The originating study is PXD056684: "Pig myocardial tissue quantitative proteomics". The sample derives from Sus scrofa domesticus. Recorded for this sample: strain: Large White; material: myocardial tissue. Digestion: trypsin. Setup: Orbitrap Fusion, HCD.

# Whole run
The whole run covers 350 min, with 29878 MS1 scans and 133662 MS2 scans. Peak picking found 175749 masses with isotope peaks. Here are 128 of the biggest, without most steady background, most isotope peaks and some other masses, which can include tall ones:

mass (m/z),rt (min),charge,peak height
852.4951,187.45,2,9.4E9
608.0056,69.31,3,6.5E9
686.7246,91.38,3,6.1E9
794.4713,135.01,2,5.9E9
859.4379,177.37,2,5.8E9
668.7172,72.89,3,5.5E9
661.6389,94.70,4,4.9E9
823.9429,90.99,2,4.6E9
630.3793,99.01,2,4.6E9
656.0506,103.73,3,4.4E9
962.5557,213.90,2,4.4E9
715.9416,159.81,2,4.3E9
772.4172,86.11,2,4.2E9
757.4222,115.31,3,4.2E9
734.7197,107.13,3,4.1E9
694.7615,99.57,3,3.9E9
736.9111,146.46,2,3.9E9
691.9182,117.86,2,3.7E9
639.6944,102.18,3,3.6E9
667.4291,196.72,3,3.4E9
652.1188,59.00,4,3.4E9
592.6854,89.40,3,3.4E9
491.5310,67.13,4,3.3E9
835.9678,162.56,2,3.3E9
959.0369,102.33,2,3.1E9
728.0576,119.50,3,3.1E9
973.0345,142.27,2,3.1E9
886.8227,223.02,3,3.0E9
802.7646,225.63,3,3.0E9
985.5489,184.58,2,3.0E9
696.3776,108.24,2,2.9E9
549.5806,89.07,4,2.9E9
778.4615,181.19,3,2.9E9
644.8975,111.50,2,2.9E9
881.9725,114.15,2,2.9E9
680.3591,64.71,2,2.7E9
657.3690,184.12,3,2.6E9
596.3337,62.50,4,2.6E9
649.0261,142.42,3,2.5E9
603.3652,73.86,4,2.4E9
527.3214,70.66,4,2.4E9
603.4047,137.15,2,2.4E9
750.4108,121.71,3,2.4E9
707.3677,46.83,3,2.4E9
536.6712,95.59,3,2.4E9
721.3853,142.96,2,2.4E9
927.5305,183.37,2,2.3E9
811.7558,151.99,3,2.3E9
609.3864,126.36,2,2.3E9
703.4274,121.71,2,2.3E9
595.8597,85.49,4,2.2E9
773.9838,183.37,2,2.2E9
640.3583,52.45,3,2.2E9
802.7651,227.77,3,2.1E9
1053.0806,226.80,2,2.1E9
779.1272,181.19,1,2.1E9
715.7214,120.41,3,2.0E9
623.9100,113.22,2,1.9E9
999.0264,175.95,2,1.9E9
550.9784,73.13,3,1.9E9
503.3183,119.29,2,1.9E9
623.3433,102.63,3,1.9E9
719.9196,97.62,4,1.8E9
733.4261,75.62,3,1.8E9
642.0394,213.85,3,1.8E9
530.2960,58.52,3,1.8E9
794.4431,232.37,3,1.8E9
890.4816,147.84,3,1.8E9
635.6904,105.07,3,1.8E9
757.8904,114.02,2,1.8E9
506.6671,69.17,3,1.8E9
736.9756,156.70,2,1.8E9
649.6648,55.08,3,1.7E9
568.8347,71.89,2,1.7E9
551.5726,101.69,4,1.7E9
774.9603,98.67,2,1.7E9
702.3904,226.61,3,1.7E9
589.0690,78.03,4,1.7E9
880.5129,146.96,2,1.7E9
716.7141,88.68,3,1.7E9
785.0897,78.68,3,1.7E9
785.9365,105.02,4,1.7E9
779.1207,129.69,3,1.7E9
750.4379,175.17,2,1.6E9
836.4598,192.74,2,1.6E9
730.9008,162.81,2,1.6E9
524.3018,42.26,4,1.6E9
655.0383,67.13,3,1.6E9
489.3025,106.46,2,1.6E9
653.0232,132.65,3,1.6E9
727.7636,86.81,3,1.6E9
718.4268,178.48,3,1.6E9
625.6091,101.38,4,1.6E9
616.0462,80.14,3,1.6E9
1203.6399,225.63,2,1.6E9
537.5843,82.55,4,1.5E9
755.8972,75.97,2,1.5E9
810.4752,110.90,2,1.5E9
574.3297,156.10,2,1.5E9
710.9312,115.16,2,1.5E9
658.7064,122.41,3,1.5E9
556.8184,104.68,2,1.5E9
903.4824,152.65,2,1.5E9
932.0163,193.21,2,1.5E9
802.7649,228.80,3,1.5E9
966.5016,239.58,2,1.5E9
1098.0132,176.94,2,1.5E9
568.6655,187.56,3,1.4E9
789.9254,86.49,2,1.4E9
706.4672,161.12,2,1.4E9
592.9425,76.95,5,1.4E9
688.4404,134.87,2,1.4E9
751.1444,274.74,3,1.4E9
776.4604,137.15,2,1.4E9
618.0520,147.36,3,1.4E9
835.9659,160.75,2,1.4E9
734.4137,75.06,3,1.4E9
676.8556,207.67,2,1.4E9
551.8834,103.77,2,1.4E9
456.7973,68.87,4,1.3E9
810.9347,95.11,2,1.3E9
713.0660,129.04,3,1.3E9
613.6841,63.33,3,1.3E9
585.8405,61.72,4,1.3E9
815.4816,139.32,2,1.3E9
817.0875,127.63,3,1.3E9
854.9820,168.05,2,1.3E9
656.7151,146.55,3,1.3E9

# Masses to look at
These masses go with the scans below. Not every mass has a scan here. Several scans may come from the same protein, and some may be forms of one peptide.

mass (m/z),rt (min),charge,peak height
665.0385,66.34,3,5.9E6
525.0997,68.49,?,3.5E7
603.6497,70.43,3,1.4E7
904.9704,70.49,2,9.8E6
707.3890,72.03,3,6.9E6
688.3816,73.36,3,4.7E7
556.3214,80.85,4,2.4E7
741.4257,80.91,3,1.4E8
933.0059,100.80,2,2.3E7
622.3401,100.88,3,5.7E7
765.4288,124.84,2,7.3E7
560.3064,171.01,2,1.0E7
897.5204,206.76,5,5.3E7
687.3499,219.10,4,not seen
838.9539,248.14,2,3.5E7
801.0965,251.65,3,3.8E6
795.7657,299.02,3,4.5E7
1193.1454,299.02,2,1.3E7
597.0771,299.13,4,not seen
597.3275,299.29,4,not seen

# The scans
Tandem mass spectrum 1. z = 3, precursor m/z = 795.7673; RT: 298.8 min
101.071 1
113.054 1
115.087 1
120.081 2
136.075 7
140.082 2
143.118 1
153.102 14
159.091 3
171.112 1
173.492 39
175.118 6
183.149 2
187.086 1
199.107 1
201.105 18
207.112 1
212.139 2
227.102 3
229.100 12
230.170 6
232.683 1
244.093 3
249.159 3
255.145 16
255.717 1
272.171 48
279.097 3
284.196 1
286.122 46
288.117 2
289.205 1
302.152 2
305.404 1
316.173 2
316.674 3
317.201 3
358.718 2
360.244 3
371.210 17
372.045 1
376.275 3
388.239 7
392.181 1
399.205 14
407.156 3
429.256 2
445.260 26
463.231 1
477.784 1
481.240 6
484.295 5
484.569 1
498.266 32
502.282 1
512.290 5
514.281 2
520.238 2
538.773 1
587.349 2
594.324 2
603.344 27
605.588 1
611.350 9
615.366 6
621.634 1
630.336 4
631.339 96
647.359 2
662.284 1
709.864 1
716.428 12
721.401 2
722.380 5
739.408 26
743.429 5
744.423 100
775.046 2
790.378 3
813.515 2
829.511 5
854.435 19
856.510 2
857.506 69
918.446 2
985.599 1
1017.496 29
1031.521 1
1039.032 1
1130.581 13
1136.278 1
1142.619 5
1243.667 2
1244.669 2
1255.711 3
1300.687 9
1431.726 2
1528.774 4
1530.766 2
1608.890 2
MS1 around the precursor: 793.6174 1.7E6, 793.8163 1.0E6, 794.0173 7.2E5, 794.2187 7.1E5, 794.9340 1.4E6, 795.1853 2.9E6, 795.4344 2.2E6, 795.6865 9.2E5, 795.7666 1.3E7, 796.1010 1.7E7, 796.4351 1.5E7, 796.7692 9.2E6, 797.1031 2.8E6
Peak assignments:
175.118 y1 +R
272.171 y2 +P
498.266 y4 +PE
611.350 y5 +L
739.408 y6 +Q
854.435 y7 +D
1017.496 y8 +Y
1130.581 y9 +L
1243.667 y10 +L
1300.687 y11 +G
1431.726 y12 +M
1528.774 y13 +P
317.201 b1 +(tmt)-S
388.239 b2 +A
445.260 b3 +G
631.339 b4 +W
744.423 b5 +I
857.506 b6 +I
1142.619 b9 +PMG
1255.711 b10 +L
255.145 y2-NH3
481.240 y4-NH3
594.324 y5-NH3
721.401 y6-H2O
722.380 y6-NH3
289.205 a1
360.244 a2
603.344 a4
716.428 a5
829.511 a6
143.118 int GL-CO
171.112 int GL
199.107 int PE-CO
201.105 int PM-CO
227.102 int PE
229.100 int PM
244.093 int DQ
279.097 int YD
284.196 int GLL
286.122 int PMG
302.152 int MGL
392.181 int LYD
399.205 int IPMG
407.156 int YDQ
512.290 int PMGLL
520.238 int LYDQ
101.071 immonium Q
136.075 immonium Y
159.091 immonium W
230.170 cleaved tag
1244.669 y10 isotope
Top hit: (tmt)-SAGWIIPMGLLYDQLPEPR, probability 99%

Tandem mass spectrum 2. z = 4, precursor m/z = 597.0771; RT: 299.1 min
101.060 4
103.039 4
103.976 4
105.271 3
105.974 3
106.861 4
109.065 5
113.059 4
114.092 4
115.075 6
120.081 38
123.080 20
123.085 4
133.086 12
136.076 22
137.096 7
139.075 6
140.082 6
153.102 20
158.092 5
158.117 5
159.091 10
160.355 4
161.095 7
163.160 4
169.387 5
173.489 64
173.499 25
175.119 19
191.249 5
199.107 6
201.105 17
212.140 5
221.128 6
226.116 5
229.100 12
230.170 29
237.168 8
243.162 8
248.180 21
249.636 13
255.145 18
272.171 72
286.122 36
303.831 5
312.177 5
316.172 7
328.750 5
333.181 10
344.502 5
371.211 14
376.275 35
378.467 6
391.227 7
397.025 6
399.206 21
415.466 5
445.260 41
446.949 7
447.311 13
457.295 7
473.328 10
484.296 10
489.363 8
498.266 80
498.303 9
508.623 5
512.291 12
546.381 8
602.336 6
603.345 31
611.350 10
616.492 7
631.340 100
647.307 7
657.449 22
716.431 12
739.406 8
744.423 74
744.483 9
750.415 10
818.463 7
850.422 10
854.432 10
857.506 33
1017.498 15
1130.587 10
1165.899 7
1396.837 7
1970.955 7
The same neutral mass as scan 1, at another charge and at about the same time. Recurring here: that scan's y1, y2, y4, y5, y6, y7, y8 and y9.
Peak assignments:
175.119 y1 +R
272.171 y2 +P
498.266 y4 +PE
249.636 y4++
611.350 y5 +L
739.406 y6 +Q
854.432 y7 +D
1017.498 y8 +Y
1130.587 y9 +L
445.260 b3 +(tmt)-SAG
631.340 b4 +W
744.423 b5 +I
857.506 b6 +I
158.092 y1-NH3
255.145 y2-NH3
603.345 a4
716.431 a5
201.105 int PM-CO
229.100 int PM
286.122 int PMG
399.206 int IPMG
512.291 int PMGLL
136.076 immonium Y
159.091 immonium W
230.170 cleaved tag
Top hit: (tmt)-SAGWIIPMGLLYDQLPEPR, probability 99%

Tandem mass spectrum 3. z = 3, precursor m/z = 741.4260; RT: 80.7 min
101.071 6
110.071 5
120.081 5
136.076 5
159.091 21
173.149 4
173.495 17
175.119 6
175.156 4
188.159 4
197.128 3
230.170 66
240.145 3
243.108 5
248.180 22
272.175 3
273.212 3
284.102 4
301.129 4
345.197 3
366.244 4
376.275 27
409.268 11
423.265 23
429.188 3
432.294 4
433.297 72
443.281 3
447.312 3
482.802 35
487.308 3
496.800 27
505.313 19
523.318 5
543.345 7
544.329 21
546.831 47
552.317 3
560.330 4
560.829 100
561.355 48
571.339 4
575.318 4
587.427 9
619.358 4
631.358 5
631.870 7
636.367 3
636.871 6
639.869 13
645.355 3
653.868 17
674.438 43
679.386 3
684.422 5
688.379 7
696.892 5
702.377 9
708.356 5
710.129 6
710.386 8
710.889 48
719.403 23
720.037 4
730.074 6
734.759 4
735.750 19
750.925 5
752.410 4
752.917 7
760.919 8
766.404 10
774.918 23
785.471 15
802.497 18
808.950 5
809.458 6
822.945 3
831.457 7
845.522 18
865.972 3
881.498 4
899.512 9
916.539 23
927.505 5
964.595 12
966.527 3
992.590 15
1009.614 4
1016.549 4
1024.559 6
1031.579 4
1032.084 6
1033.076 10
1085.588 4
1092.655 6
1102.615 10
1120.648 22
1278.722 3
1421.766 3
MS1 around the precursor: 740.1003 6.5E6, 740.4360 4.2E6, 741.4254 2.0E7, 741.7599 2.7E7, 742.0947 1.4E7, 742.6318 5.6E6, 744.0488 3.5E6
Peak assignments:
376.275 y1 +K(tmt)
433.297 y2 +G
561.355 y3 +Q
674.438 y4 +L
802.497 y5 +Q
916.539 y6 +N
1102.615 y7 +W
587.427 b1 +(tmt)-K(tmt)
366.244 b3++ +GS
845.522 b4 +N
423.265 b4++
992.590 b5 +F
496.800 b5++
1120.648 b6 +Q
560.829 b6++
653.868 b7++ +W
710.889 b8++ +N
774.918 b9++ +Q
831.457 b10++ +L
543.345 y3-H2O
544.329 y3-NH3
785.471 y5-NH3
899.512 y6-NH3
1085.588 y7-NH3
552.317 b6-NH3++
645.355 b7-NH3++
702.377 b8-NH3++
766.404 b9-NH3++
822.945 b10-NH3++
964.595 a5
1092.655 a6
735.750 p-NH3+++
243.108 int NQ
301.129 int WN
429.188 int QWN
101.071 immonium Q
120.081 immonium F
159.091 immonium W
230.170 cleaved tag
Top hit: (tmt)-K(tmt)GSNFQWNQLQGK(tmt), probability 99%

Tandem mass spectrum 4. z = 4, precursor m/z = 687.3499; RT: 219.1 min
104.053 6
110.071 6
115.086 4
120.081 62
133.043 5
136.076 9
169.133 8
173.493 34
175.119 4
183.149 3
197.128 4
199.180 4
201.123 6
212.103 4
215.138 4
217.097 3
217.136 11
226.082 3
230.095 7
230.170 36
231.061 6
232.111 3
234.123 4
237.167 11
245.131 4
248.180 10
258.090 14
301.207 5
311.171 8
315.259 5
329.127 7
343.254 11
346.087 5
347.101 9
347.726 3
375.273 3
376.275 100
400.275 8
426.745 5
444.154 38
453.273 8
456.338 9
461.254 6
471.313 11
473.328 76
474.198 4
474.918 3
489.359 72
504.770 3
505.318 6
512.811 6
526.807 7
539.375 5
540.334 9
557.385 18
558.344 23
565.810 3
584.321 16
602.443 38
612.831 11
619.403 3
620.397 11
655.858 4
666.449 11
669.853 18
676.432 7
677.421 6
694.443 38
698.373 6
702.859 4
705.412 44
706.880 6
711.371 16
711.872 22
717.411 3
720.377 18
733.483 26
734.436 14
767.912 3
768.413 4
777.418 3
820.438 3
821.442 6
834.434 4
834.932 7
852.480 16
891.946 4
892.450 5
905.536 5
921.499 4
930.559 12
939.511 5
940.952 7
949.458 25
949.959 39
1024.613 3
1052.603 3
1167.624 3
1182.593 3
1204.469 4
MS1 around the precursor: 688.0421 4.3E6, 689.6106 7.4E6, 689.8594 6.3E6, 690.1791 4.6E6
Peak assignments:
376.275 y1 +K(tmt)
473.328 y2 +P
237.167 y2++
620.397 y3 +F
734.436 y4 +N
930.559 y6 +PV
301.207 b1 +(tmt)-A
400.275 b2 +V
471.313 b3 +A
558.344 b4 +S
705.412 b5 +F
852.480 b6 +F
939.511 b7 +S
717.411 y4-NH3
540.334 b4-H2O
921.499 b7-H2O
677.421 a5
311.171 int PVN
329.127 int PC(cam)A
347.101 int C(cam)AD
444.154 int PC(cam)AD
120.081 immonium F
133.043 immonium C(cam)
230.170 cleaved tag
Top hit: (tmt)-AVASFFSSSC(cam)VPC(cam)ADPVNFPK(tmt) via the M+1 peak, probability 99%

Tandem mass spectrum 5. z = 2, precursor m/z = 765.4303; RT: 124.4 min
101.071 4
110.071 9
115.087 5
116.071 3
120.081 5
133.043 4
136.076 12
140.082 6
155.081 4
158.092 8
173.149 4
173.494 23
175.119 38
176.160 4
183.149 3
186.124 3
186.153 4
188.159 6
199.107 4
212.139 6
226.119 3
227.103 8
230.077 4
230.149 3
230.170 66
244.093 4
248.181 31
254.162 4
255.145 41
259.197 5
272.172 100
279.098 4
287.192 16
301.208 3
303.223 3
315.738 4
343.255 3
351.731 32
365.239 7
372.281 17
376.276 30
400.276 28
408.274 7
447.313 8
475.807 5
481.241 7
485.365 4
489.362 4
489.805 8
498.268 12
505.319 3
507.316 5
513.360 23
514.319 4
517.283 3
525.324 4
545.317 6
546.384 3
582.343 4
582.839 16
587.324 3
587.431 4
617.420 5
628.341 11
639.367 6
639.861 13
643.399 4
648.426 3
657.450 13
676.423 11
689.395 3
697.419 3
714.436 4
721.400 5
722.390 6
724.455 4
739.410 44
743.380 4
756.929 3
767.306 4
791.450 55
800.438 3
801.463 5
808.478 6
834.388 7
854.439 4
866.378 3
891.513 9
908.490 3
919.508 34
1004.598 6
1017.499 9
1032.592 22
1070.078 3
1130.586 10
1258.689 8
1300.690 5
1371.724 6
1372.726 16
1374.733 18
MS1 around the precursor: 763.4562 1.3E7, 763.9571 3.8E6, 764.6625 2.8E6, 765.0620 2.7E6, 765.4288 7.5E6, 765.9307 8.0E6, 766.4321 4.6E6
Relative to scan 2, the neutral mass is about 855.43 Da lighter. The peaks in common include scan 2's y1, y2, y4, y6, y7, y8 and y9.
Peak assignments:
175.119 y1 +R
272.172 y2 +P
498.268 y4 +PE
739.410 y6 +QL
854.439 y7 +D
1017.499 y8 +Y
1130.586 y9 +L
287.192 b1 +(tmt)-G
400.276 b2 +L
513.360 b3 +L
676.423 b4 +Y
791.450 b5 +D
919.508 b6 +Q
1032.592 b7 +L
1258.689 b9 +PE
158.092 y1-NH3
254.162 y2-H2O
255.145 y2-NH3
481.241 y4-NH3
721.400 y6-H2O
722.390 y6-NH3
259.197 a1
372.281 a2
485.365 a3
648.426 a4
891.513 a6
1004.598 a7
199.107 int PE-CO
227.103 int PE
244.093 int DQ
279.098 int YD
101.071 immonium Q
136.076 immonium Y
230.170 cleaved tag
Top hit: (tmt)-GLLYDQLPEPR, probability 99%

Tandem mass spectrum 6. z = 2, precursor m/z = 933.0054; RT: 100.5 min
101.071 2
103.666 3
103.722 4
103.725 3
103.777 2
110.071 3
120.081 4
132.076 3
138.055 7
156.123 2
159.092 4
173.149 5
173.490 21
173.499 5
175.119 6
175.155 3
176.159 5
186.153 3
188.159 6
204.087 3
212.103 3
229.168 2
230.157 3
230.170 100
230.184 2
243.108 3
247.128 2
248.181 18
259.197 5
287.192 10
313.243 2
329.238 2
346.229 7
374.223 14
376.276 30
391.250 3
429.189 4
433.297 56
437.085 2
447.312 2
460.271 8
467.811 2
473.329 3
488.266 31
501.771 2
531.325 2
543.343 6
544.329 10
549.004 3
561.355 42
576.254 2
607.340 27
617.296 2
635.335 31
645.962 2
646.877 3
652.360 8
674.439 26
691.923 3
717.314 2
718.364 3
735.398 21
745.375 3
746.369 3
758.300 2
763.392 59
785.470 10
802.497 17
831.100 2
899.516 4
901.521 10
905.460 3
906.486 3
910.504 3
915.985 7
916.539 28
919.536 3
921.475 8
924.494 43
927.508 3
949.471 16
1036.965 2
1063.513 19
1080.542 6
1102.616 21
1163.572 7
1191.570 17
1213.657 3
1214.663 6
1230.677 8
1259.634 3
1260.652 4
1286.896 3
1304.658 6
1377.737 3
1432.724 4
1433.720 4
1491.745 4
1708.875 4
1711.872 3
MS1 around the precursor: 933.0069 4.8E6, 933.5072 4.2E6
Compared with scan 3, the neutral mass is about 357.26 Da lighter. The peaks in common include scan 3's y1, y2, y3, y4, y5, y6 and y7. Shifted by that mass: that scan's b4 to 488.266 (b3 here), b5 to 635.335 (b4 here), b6 to 763.392 (b5 here).
Peak assignments:
376.276 y1 +K(tmt)
433.297 y2 +G
561.355 y3 +Q
674.439 y4 +L
802.497 y5 +Q
916.539 y6 +N
1102.616 y7 +W
1230.677 y8 +Q
1377.737 y9 +F
287.192 b1 +(tmt)-G
374.223 b2 +S
488.266 b3 +N
635.335 b4 +F
763.392 b5 +Q
949.471 b6 +W
1063.513 b7 +N
1191.570 b8 +Q
1304.658 b9 +L
1432.724 b10 +Q
543.343 y3-H2O
544.329 y3-NH3
785.470 y5-NH3
899.516 y6-NH3
1213.657 y8-NH3
745.375 b5-H2O
746.369 b5-NH3
259.197 a1
346.229 a2
460.271 a3
607.340 a4
735.398 a5
921.475 a6
1163.572 a8
924.494 p-NH3++
243.108 int NQ
429.189 int QWN
576.254 int NFQW
101.071 immonium Q
120.081 immonium F
159.092 immonium W
230.170 cleaved tag
1433.720 b10 isotope
Top hit: (tmt)-GSNFQWNQLQGK(tmt), probability 99%

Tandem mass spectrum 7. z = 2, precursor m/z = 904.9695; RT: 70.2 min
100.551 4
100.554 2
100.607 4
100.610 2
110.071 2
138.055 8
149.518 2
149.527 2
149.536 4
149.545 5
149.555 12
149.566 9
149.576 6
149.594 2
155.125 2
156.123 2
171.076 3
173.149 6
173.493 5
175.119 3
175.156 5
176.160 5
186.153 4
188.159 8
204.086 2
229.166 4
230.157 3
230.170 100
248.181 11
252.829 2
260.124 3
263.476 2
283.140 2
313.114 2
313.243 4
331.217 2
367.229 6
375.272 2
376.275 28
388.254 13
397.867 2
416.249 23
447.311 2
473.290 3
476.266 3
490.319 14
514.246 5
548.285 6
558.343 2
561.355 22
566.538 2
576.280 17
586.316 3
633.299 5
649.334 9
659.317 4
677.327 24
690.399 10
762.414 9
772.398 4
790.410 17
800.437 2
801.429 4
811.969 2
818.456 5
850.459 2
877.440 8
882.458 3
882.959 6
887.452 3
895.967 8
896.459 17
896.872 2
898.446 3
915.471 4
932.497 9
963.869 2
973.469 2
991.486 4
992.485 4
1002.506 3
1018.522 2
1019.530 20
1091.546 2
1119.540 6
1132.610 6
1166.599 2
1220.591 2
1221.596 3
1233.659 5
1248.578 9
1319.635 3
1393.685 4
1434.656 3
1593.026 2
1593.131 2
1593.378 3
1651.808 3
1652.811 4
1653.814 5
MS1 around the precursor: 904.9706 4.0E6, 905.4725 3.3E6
Peak assignments:
376.275 y1 +K(tmt)
490.319 y2 +N
561.355 y3 +A
690.399 y4 +E
818.456 y5 +Q
932.497 y6 +N
1019.530 y7 +S
1132.610 y8 +I
1233.659 y9 +T
1393.685 y10 +C(cam)
416.249 b1 +(tmt)-W
576.280 b2 +C(cam)
677.327 b3 +T
790.410 b4 +I
877.440 b5 +S
991.486 b6 +N
1119.540 b7 +Q
1248.578 b8 +E
1319.635 b9 +A
473.290 y2-NH3
800.437 y5-H2O
801.429 y5-NH3
915.471 y6-NH3
1002.506 y7-NH3
659.317 b3-H2O
772.398 b4-H2O
973.469 b6-H2O
388.254 a1
548.285 a2
649.334 a3
762.414 a4
1091.546 a7
1220.591 a8
895.967 p-H2O++
896.459 p-NH3++
230.170 cleaved tag
992.485 b6 isotope
1221.596 a8 isotope
Top hit: (tmt)-WC(cam)TISNQEANK(tmt), probability 99%

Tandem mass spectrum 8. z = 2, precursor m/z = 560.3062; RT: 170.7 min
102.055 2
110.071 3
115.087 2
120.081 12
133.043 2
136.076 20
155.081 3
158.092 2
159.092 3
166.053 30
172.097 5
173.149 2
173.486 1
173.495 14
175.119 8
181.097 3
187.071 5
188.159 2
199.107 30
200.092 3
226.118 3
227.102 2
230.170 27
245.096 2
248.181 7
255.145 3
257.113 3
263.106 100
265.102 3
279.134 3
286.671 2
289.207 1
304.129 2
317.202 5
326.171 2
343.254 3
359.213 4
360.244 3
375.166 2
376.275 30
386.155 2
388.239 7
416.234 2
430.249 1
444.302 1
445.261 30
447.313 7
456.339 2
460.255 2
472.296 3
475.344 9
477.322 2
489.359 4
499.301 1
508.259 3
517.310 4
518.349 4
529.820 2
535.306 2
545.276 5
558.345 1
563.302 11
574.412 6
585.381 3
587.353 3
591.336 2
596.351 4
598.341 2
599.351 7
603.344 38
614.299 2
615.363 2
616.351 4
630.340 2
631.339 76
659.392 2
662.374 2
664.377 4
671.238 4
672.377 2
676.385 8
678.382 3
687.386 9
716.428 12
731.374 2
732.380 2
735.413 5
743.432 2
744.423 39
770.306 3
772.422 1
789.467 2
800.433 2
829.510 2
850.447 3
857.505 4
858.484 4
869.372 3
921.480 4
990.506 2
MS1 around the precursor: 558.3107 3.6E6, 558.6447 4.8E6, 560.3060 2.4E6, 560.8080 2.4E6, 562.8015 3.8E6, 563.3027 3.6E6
Relative to scan 2, this peptide measures about 1265.68 Da lighter. Recurring here: scan 2's b3, b4, b5 and b6.
Peak assignments:
166.053 y1 +M(ox)
263.106 y2 +P
732.380 y6
317.202 b1 +(tmt)-S
388.239 b2 +A
445.261 b3 +G
631.339 b4 +W
744.423 b5 +I
857.505 b6 +I
102.055 y1-CH4SO
199.107 y2-CH4SO
245.096 y2-H2O
289.207 a1
360.244 a2
603.344 a4
716.428 a5
829.510 a6
159.092 immonium W
230.170 cleaved tag
Top hit: (tmt)-SAGWIIPM(ox), probability 98%

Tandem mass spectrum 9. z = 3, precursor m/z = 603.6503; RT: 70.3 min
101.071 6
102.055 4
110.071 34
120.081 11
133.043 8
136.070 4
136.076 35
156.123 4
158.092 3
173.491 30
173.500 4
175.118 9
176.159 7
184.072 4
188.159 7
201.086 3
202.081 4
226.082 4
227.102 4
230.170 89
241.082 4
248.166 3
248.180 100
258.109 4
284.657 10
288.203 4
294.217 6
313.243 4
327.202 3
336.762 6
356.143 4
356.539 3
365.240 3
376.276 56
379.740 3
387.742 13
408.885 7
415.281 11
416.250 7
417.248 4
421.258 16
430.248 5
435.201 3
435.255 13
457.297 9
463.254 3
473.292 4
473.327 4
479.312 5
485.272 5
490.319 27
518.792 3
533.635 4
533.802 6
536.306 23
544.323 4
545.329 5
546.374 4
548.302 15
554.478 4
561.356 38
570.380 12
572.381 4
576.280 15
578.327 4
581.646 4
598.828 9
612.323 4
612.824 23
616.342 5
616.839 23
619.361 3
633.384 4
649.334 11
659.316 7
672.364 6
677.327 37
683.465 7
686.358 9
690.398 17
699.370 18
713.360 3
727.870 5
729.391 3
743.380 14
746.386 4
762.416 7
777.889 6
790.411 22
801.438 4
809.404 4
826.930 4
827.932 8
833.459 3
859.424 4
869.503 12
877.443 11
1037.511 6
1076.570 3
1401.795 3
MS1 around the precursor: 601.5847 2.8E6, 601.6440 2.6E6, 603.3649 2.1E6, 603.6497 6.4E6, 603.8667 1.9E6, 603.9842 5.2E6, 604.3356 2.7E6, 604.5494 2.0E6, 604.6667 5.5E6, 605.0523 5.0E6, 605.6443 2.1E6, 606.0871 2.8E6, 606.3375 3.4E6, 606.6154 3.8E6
The same neutral mass as scan 7, at another charge and at about the same time. Shared peaks include scan 7's b2, b3, b4, b5, y1, y2, y3 and y4.
Peak assignments:
376.276 y1 +K(tmt)
490.319 y2 +N
561.356 y3 +A
690.398 y4 +E
416.250 b1 +(tmt)-W
576.280 b2 +C(cam)
677.327 b3 +T
790.411 b4 +I
877.443 b5 +S
473.292 y2-NH3
659.316 b3-H2O
649.334 a3
762.416 a4
101.071 immonium Q
102.055 immonium E
133.043 immonium C(cam)
230.170 cleaved tag
Top hit: (tmt)-WC(cam)TISNQEANK(tmt), probability 99%

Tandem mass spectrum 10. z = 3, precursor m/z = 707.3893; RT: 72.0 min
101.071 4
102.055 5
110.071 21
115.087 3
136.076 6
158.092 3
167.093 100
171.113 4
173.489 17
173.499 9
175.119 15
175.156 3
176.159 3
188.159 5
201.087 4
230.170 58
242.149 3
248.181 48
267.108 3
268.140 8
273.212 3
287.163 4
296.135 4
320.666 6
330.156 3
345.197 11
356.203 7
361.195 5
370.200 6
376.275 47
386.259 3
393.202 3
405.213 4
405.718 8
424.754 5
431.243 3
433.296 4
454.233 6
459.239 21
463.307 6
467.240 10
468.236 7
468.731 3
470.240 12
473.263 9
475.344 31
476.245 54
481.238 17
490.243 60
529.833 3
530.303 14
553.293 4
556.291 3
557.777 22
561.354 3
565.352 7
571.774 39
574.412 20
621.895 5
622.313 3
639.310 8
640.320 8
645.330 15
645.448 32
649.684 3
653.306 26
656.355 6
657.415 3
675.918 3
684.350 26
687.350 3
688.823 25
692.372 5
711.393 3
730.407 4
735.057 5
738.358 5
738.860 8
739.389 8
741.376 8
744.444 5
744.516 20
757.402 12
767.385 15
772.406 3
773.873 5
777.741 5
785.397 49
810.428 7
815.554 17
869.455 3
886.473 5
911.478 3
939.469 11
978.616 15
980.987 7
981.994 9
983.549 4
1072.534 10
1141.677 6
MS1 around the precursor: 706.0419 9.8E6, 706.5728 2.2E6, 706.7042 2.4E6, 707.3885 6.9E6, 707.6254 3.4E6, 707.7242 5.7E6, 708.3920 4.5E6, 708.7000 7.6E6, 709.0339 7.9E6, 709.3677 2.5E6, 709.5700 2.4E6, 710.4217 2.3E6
Peak assignments:
376.275 y1 +K(tmt)
475.344 y2 +V
574.412 y3 +V
645.448 y4 +A
744.516 y5 +V
815.554 y6 +A
978.616 y7 +Y
1141.677 y8 +Y
345.197 b1 +(tmt)-D
459.239 b2 +N
556.291 b3 +P
684.350 b4 +Q
785.397 b5 +T
490.243 b6++ +H(cam)
571.774 b7++ +Y
653.306 b8++ +Y
688.823 b9++ +A
738.358 b10++ +V
773.873 b11++ +A
767.385 b5-H2O
481.238 b6-H2O++
431.243 a2
656.355 a4
757.402 a5
171.113 int AV
242.149 int AVA
268.140 int TH(cam)-CO
296.135 int TH(cam)
405.213 int YAVA
101.071 immonium Q
110.071 immonium H
136.076 immonium Y
230.170 cleaved tag
738.860 b10++ isotope
Top hit: (tmt)-DNPQTH(cam)YYAVAVVK(tmt), probability 90%

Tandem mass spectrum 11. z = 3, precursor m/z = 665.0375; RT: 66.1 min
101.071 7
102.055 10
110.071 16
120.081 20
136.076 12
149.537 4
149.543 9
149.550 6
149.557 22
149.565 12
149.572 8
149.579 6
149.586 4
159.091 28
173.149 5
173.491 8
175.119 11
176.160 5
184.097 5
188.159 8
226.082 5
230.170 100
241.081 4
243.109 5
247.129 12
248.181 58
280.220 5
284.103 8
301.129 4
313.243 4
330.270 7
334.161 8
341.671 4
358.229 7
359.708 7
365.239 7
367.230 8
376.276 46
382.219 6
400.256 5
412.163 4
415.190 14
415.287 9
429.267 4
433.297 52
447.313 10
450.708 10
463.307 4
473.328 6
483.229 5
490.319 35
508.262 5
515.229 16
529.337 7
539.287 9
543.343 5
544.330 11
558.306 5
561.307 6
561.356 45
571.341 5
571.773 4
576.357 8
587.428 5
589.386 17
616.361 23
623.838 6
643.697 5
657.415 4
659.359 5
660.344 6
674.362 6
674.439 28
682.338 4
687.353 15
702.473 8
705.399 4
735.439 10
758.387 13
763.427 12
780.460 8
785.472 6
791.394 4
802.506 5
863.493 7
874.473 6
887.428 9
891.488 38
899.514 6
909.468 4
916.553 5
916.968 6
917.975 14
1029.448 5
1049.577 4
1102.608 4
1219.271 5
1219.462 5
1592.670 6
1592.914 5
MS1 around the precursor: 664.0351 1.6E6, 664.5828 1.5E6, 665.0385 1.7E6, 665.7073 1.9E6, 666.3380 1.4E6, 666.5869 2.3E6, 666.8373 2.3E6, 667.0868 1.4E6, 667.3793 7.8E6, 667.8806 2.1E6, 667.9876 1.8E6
Against scan 3, the neutral mass is about 229.17 Da lighter. Shared peaks include scan 3's y1, y2, y3, y4 and y5. Moved by the same mass, divided by the ion's charge: scan 3's b4 to 616.361, b5 to 763.427, b5++ to 382.219, b6 to 891.488, b7++ to 539.287.
Peak assignments:
376.276 y1 +K(tmt)
433.297 y2 +G
561.356 y3 +Q
674.439 y4 +L
802.506 y5 +Q
415.287 b2 +K(tmt)G
616.361 b4 +SN
763.427 b5 +F
382.219 b5++
891.488 b6 +Q
539.287 b7++ +W
660.344 b9++ +NQ
543.343 y3-H2O
544.330 y3-NH3
657.415 y4-NH3
785.472 y5-NH3
899.514 y6-NH3
330.270 a1
735.439 a5
863.493 a6
659.359 p-NH3+++
101.071 immonium Q
120.081 immonium F
159.091 immonium W
230.170 cleaved tag
Top hit: K(tmt)GSNFQWNQLQGK(tmt), probability 85% / (tmt)-KGSNFQWNQLQGK(tmt), probability 15%
The fragments leave the site open.

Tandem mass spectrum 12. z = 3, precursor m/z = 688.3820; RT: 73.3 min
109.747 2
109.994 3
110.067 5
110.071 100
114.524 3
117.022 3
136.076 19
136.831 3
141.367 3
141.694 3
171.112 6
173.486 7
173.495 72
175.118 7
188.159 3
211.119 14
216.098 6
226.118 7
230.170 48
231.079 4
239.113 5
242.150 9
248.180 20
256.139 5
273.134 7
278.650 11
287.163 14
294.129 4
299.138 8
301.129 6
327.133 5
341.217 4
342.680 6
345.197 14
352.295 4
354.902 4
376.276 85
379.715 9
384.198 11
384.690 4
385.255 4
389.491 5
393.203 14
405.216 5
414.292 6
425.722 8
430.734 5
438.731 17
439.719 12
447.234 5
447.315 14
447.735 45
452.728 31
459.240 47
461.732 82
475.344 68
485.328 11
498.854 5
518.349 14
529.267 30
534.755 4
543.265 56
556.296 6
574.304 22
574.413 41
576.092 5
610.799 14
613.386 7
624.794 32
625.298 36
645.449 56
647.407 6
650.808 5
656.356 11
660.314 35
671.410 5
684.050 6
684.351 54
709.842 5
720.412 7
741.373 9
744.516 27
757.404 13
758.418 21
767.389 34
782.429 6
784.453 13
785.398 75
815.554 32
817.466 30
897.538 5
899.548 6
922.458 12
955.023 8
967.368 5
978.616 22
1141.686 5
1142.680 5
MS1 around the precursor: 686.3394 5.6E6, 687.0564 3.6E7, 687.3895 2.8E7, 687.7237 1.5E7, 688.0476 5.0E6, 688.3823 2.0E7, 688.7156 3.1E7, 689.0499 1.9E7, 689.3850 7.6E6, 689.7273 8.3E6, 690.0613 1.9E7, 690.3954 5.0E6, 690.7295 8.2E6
Compared with scan 10, the neutral mass is about 57.02 Da lighter. Shared peaks include that scan's y1, y2, y3, y4, y5, y6, y7 and y8. Shifted by that mass, divided by the ion's charge: that scan's b6++ to 461.732, b7++ to 543.265, b8++ to 624.794, b9++ to 660.314, b10++ to 709.842.
Peak assignments:
376.276 y1 +K(tmt)
475.344 y2 +V
574.413 y3 +V
645.449 y4 +A
744.516 y5 +V
815.554 y6 +A
978.616 y7 +Y
1141.686 y8 +Y
345.197 b1 +(tmt)-D
459.240 b2 +N
556.296 b3 +P
684.351 b4 +Q
785.398 b5 +T
922.458 b6 +H
461.732 b6++
543.265 b7++ +Y
624.794 b8++ +Y
660.314 b9++ +A
709.842 b10++ +V
767.389 b5-H2O
452.728 b6-H2O++
534.755 b7-NH3++
656.356 a4
757.404 a5
171.112 int AV
211.119 int TH-CO
226.118 int PQ
239.113 int TH
242.150 int AVA
273.134 int HY-CO
299.138 int YY-CO
301.129 int HY
327.133 int YY
341.217 int AVAV
405.216 int YAVA
110.071 immonium H
136.076 immonium Y
230.170 cleaved tag
625.298 b8++ isotope
1142.680 y8 isotope
Top hit: (tmt)-DNPQTHYYAVAVVK(tmt), probability 99%
Probably mixed in: (tmt)-AIAQGNLSNTDVQAAK(tmt) [z=3] - b2 414.292, y2 447.315, b3 485.328, y3 518.349, b4 613.386, b6 784.453, b7 897.538

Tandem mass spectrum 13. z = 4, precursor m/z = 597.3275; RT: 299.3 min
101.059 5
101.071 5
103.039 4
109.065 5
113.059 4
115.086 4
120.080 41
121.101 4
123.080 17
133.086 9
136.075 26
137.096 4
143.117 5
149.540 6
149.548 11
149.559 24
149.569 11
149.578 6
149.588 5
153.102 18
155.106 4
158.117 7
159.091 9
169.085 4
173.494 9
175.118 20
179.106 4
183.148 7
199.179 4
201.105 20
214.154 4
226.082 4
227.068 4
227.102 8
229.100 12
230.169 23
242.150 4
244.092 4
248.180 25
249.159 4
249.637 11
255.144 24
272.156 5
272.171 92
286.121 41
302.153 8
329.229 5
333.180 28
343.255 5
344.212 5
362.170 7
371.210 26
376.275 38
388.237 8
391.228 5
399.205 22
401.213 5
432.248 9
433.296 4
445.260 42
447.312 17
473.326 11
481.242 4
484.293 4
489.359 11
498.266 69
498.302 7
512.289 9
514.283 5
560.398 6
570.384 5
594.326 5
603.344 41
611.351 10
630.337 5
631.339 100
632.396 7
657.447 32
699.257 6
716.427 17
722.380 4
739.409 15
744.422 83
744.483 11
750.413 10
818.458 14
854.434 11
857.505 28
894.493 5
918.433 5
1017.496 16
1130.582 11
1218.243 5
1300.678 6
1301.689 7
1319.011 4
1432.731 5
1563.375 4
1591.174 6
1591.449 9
Peak assignments:
175.118 y1 +R
272.171 y2 +P
401.213 y3 +E
498.266 y4 +P
249.637 y4++
611.351 y5 +L
739.409 y6 +Q
854.434 y7 +D
1017.496 y8 +Y
1130.582 y9 +L
1300.678 y11 +GL
388.237 b2 +(tmt)-SA
445.260 b3 +G
631.339 b4 +W
744.422 b5 +I
857.505 b6 +I
255.144 y2-NH3
481.242 y4-NH3
594.326 y5-NH3
722.380 y6-NH3
603.344 a4
716.427 a5
201.105 int PM-CO
214.154 int QL-CO
227.102 int PE
229.100 int PM
242.150 int QL
244.092 int DQ
286.121 int PMG
302.153 int MGL
399.205 int IPMG
512.289 int PMGLL
101.071 immonium Q
136.075 immonium Y
159.091 immonium W
230.169 cleaved tag
1301.689 y11 isotope
Top hit: (tmt)-SAGWIIPMGLLYDQLPEPR via the M+1 peak, probability 99%

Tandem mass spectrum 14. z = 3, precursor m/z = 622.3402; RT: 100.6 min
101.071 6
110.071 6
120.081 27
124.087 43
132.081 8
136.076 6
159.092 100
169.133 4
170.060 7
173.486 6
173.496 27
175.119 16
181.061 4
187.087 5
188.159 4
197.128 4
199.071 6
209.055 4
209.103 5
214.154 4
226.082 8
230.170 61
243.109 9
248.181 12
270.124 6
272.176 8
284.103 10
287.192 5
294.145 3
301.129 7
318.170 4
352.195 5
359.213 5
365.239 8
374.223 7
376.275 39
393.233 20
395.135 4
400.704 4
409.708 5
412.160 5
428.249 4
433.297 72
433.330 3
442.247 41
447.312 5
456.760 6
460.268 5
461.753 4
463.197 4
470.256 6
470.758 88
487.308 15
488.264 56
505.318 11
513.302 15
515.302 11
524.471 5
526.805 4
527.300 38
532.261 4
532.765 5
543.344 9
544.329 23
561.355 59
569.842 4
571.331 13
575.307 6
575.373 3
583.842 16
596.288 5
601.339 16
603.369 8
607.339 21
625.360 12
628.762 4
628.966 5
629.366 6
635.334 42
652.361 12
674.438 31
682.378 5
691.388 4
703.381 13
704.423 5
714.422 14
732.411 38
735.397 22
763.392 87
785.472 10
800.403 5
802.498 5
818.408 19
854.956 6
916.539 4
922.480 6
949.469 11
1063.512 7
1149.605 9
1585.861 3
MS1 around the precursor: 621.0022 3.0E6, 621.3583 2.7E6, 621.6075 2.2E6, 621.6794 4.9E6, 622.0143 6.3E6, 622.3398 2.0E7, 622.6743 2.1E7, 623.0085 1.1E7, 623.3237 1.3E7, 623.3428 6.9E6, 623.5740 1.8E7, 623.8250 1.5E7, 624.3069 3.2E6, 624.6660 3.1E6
The same neutral mass as scan 6, in a different charge state and at about the same time. Shared peaks include that scan's b6, b7, y1, y2, y3, y4, y5 and y6.
Peak assignments:
376.275 y1 +K(tmt)
433.297 y2 +G
561.355 y3 +Q
674.438 y4 +L
802.498 y5 +Q
916.539 y6 +N
287.192 b1 +(tmt)-G
374.223 b2 +S
488.264 b3 +N
635.334 b4 +F
763.392 b5 +Q
949.469 b6 +W
1063.512 b7 +N
543.344 y3-H2O
544.329 y3-NH3
785.472 y5-NH3
470.256 b3-H2O
460.268 a3
607.339 a4
735.397 a5
243.109 int NQ
301.129 int WN
101.071 immonium Q
120.081 immonium F
159.092 immonium W
230.170 cleaved tag
Top hit: (tmt)-GSNFQWNQLQGK(tmt), probability 99%

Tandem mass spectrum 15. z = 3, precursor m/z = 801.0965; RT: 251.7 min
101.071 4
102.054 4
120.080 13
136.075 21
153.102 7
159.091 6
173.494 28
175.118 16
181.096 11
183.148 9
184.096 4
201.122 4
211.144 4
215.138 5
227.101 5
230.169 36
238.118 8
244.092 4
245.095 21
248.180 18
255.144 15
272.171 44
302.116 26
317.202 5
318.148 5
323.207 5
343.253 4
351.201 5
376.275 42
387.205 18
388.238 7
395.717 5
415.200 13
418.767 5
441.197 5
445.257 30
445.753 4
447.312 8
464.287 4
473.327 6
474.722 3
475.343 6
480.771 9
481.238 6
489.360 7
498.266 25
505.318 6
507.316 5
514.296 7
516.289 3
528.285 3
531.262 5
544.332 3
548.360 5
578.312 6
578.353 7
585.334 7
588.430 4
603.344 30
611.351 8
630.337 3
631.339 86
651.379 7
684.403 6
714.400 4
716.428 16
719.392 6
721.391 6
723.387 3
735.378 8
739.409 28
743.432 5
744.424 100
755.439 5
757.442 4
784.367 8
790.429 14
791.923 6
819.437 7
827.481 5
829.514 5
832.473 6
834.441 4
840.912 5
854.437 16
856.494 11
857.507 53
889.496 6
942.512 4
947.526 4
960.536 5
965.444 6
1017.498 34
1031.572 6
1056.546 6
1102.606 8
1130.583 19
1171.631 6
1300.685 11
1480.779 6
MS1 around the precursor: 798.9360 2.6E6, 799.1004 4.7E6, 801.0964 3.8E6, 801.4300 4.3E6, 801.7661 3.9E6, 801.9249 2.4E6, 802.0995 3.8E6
Relative to scan 1, the neutral mass is about 15.99 Da heavier. Shared peaks include scan 1's y2, y4, y5, y6, y7, y8, y9 and y11.
Peak assignments:
175.118 y1 +R
272.171 y2 +P
498.266 y4 +PE
611.351 y5 +L
739.409 y6 +Q
854.437 y7 +D
1017.498 y8 +Y
1130.583 y9 +L
1300.685 y11 +GL
317.202 b1 +(tmt)-S
388.238 b2 +A
445.257 b3 +G
631.339 b4 +W
744.424 b5 +I
857.507 b6 +I
255.144 y2-NH3
481.238 y4-NH3
721.391 y6-H2O
1480.779 y13-CH4SO
603.344 a4
716.428 a5
829.514 a6
183.148 int IP-CO
211.144 int IP
227.101 int PE
244.092 int DQ
245.095 int PM(ox)
302.116 int PM(ox)G
318.148 int M(ox)GL
415.200 int IPM(ox)G
528.285 int PM(ox)GLL
101.071 immonium Q
102.054 immonium E
136.075 immonium Y
159.091 immonium W
230.169 cleaved tag
Top hit: (tmt)-SAGWIIPM(ox)GLLYDQLPEPR, probability 99%
Probably mixed in: (tmt)-LQNELDNVSTLLEEAEK(tmt) [z=3] - y1 376.275, y2 505.318, b4 714.400, b5 827.481, y5 834.441, b6 942.512, y6 947.526, b7 1056.546

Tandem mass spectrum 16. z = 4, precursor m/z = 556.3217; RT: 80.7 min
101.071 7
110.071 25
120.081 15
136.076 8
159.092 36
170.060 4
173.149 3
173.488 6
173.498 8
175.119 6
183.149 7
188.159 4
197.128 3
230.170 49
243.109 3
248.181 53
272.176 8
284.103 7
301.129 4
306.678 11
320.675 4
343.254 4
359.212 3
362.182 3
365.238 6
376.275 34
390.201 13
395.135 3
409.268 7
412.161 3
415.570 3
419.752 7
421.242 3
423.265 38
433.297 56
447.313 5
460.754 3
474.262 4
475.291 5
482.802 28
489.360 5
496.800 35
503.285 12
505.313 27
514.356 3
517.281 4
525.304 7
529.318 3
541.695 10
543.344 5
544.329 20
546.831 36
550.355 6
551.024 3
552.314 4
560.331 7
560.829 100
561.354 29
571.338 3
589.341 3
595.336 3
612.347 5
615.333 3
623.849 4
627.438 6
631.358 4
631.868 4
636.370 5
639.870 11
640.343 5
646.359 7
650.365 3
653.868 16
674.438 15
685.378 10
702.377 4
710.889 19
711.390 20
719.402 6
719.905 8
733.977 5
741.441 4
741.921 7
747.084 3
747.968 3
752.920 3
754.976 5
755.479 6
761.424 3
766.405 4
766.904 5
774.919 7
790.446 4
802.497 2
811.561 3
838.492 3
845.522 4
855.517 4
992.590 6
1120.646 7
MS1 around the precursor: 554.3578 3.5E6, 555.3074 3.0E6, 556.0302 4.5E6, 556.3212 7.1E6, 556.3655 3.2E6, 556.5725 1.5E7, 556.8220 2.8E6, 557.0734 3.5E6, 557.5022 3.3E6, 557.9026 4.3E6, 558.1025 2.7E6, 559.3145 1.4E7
The same neutral mass as scan 3, in a different charge state and at about the same time. Recurring here: that scan's b7++, b8++, b9++, y1, y2, y3, y4 and y5.
Peak assignments:
376.275 y1 +K(tmt)
433.297 y2 +G
561.354 y3 +Q
674.438 y4 +L
802.497 y5 +Q
845.522 b4
423.265 b4++
992.590 b5 +F
496.800 b5++
1120.646 b6 +Q
560.829 b6++
653.868 b7++ +W
710.889 b8++ +N
774.919 b9++ +Q
543.344 y3-H2O
544.329 y3-NH3
552.314 b6-NH3++
702.377 b8-NH3++
766.405 b9-NH3++
243.109 int NQ
301.129 int WN
101.071 immonium Q
120.081 immonium F
159.092 immonium W
230.170 cleaved tag
711.390 b8++ isotope
766.904 b9-NH3++ isotope
Top hit: (tmt)-K(tmt)GSNFQWNQLQGK(tmt), probability 99%

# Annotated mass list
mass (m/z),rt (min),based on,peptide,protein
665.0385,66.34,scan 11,K(tmt)GSNFQWNQLQGK(tmt) (site uncertain),TF
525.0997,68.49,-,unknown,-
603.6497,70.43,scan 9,(tmt)-WC(cam)TISNQEANK(tmt),TF
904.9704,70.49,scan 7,(tmt)-WC(cam)TISNQEANK(tmt),TF
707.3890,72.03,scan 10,(tmt)-DNPQTH(cam)YYAVAVVK(tmt),TF
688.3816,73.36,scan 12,(tmt)-DNPQTHYYAVAVVK(tmt),TF
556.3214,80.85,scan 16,(tmt)-K(tmt)GSNFQWNQLQGK(tmt),TF
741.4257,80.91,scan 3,(tmt)-K(tmt)GSNFQWNQLQGK(tmt),TF
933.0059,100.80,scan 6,(tmt)-GSNFQWNQLQGK(tmt),TF
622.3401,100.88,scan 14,(tmt)-GSNFQWNQLQGK(tmt),TF
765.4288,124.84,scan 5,(tmt)-GLLYDQLPEPR,TF
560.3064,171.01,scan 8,(tmt)-SAGWIIPM(ox),TF (or a close relative)
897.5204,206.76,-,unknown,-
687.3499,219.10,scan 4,(tmt)-AVASFFSSSC(cam)VPC(cam)ADPVNFPK(tmt) via the M+1 peak,TF
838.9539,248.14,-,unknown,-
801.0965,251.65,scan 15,(tmt)-SAGWIIPM(ox)GLLYDQLPEPR,TF
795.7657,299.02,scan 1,(tmt)-SAGWIIPMGLLYDQLPEPR,TF
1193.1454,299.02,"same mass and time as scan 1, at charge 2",(tmt)-SAGWIIPMGLLYDQLPEPR,TF
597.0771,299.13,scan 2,(tmt)-SAGWIIPMGLLYDQLPEPR,TF
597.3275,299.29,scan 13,(tmt)-SAGWIIPMGLLYDQLPEPR via the M+1 peak,TF

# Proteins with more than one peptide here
- Scans 1, 2, 3, 4, 5, 6, 7, 8, 9, 10, 11, 12, 13, 14, 15 and 16: 8 peptides of Serotransferrin (TF, P09571). These scans cover residues 8-18, 88-114, 124-142 and 148-168 of its 696 residues. 1 of the peptides could also come from a close relative.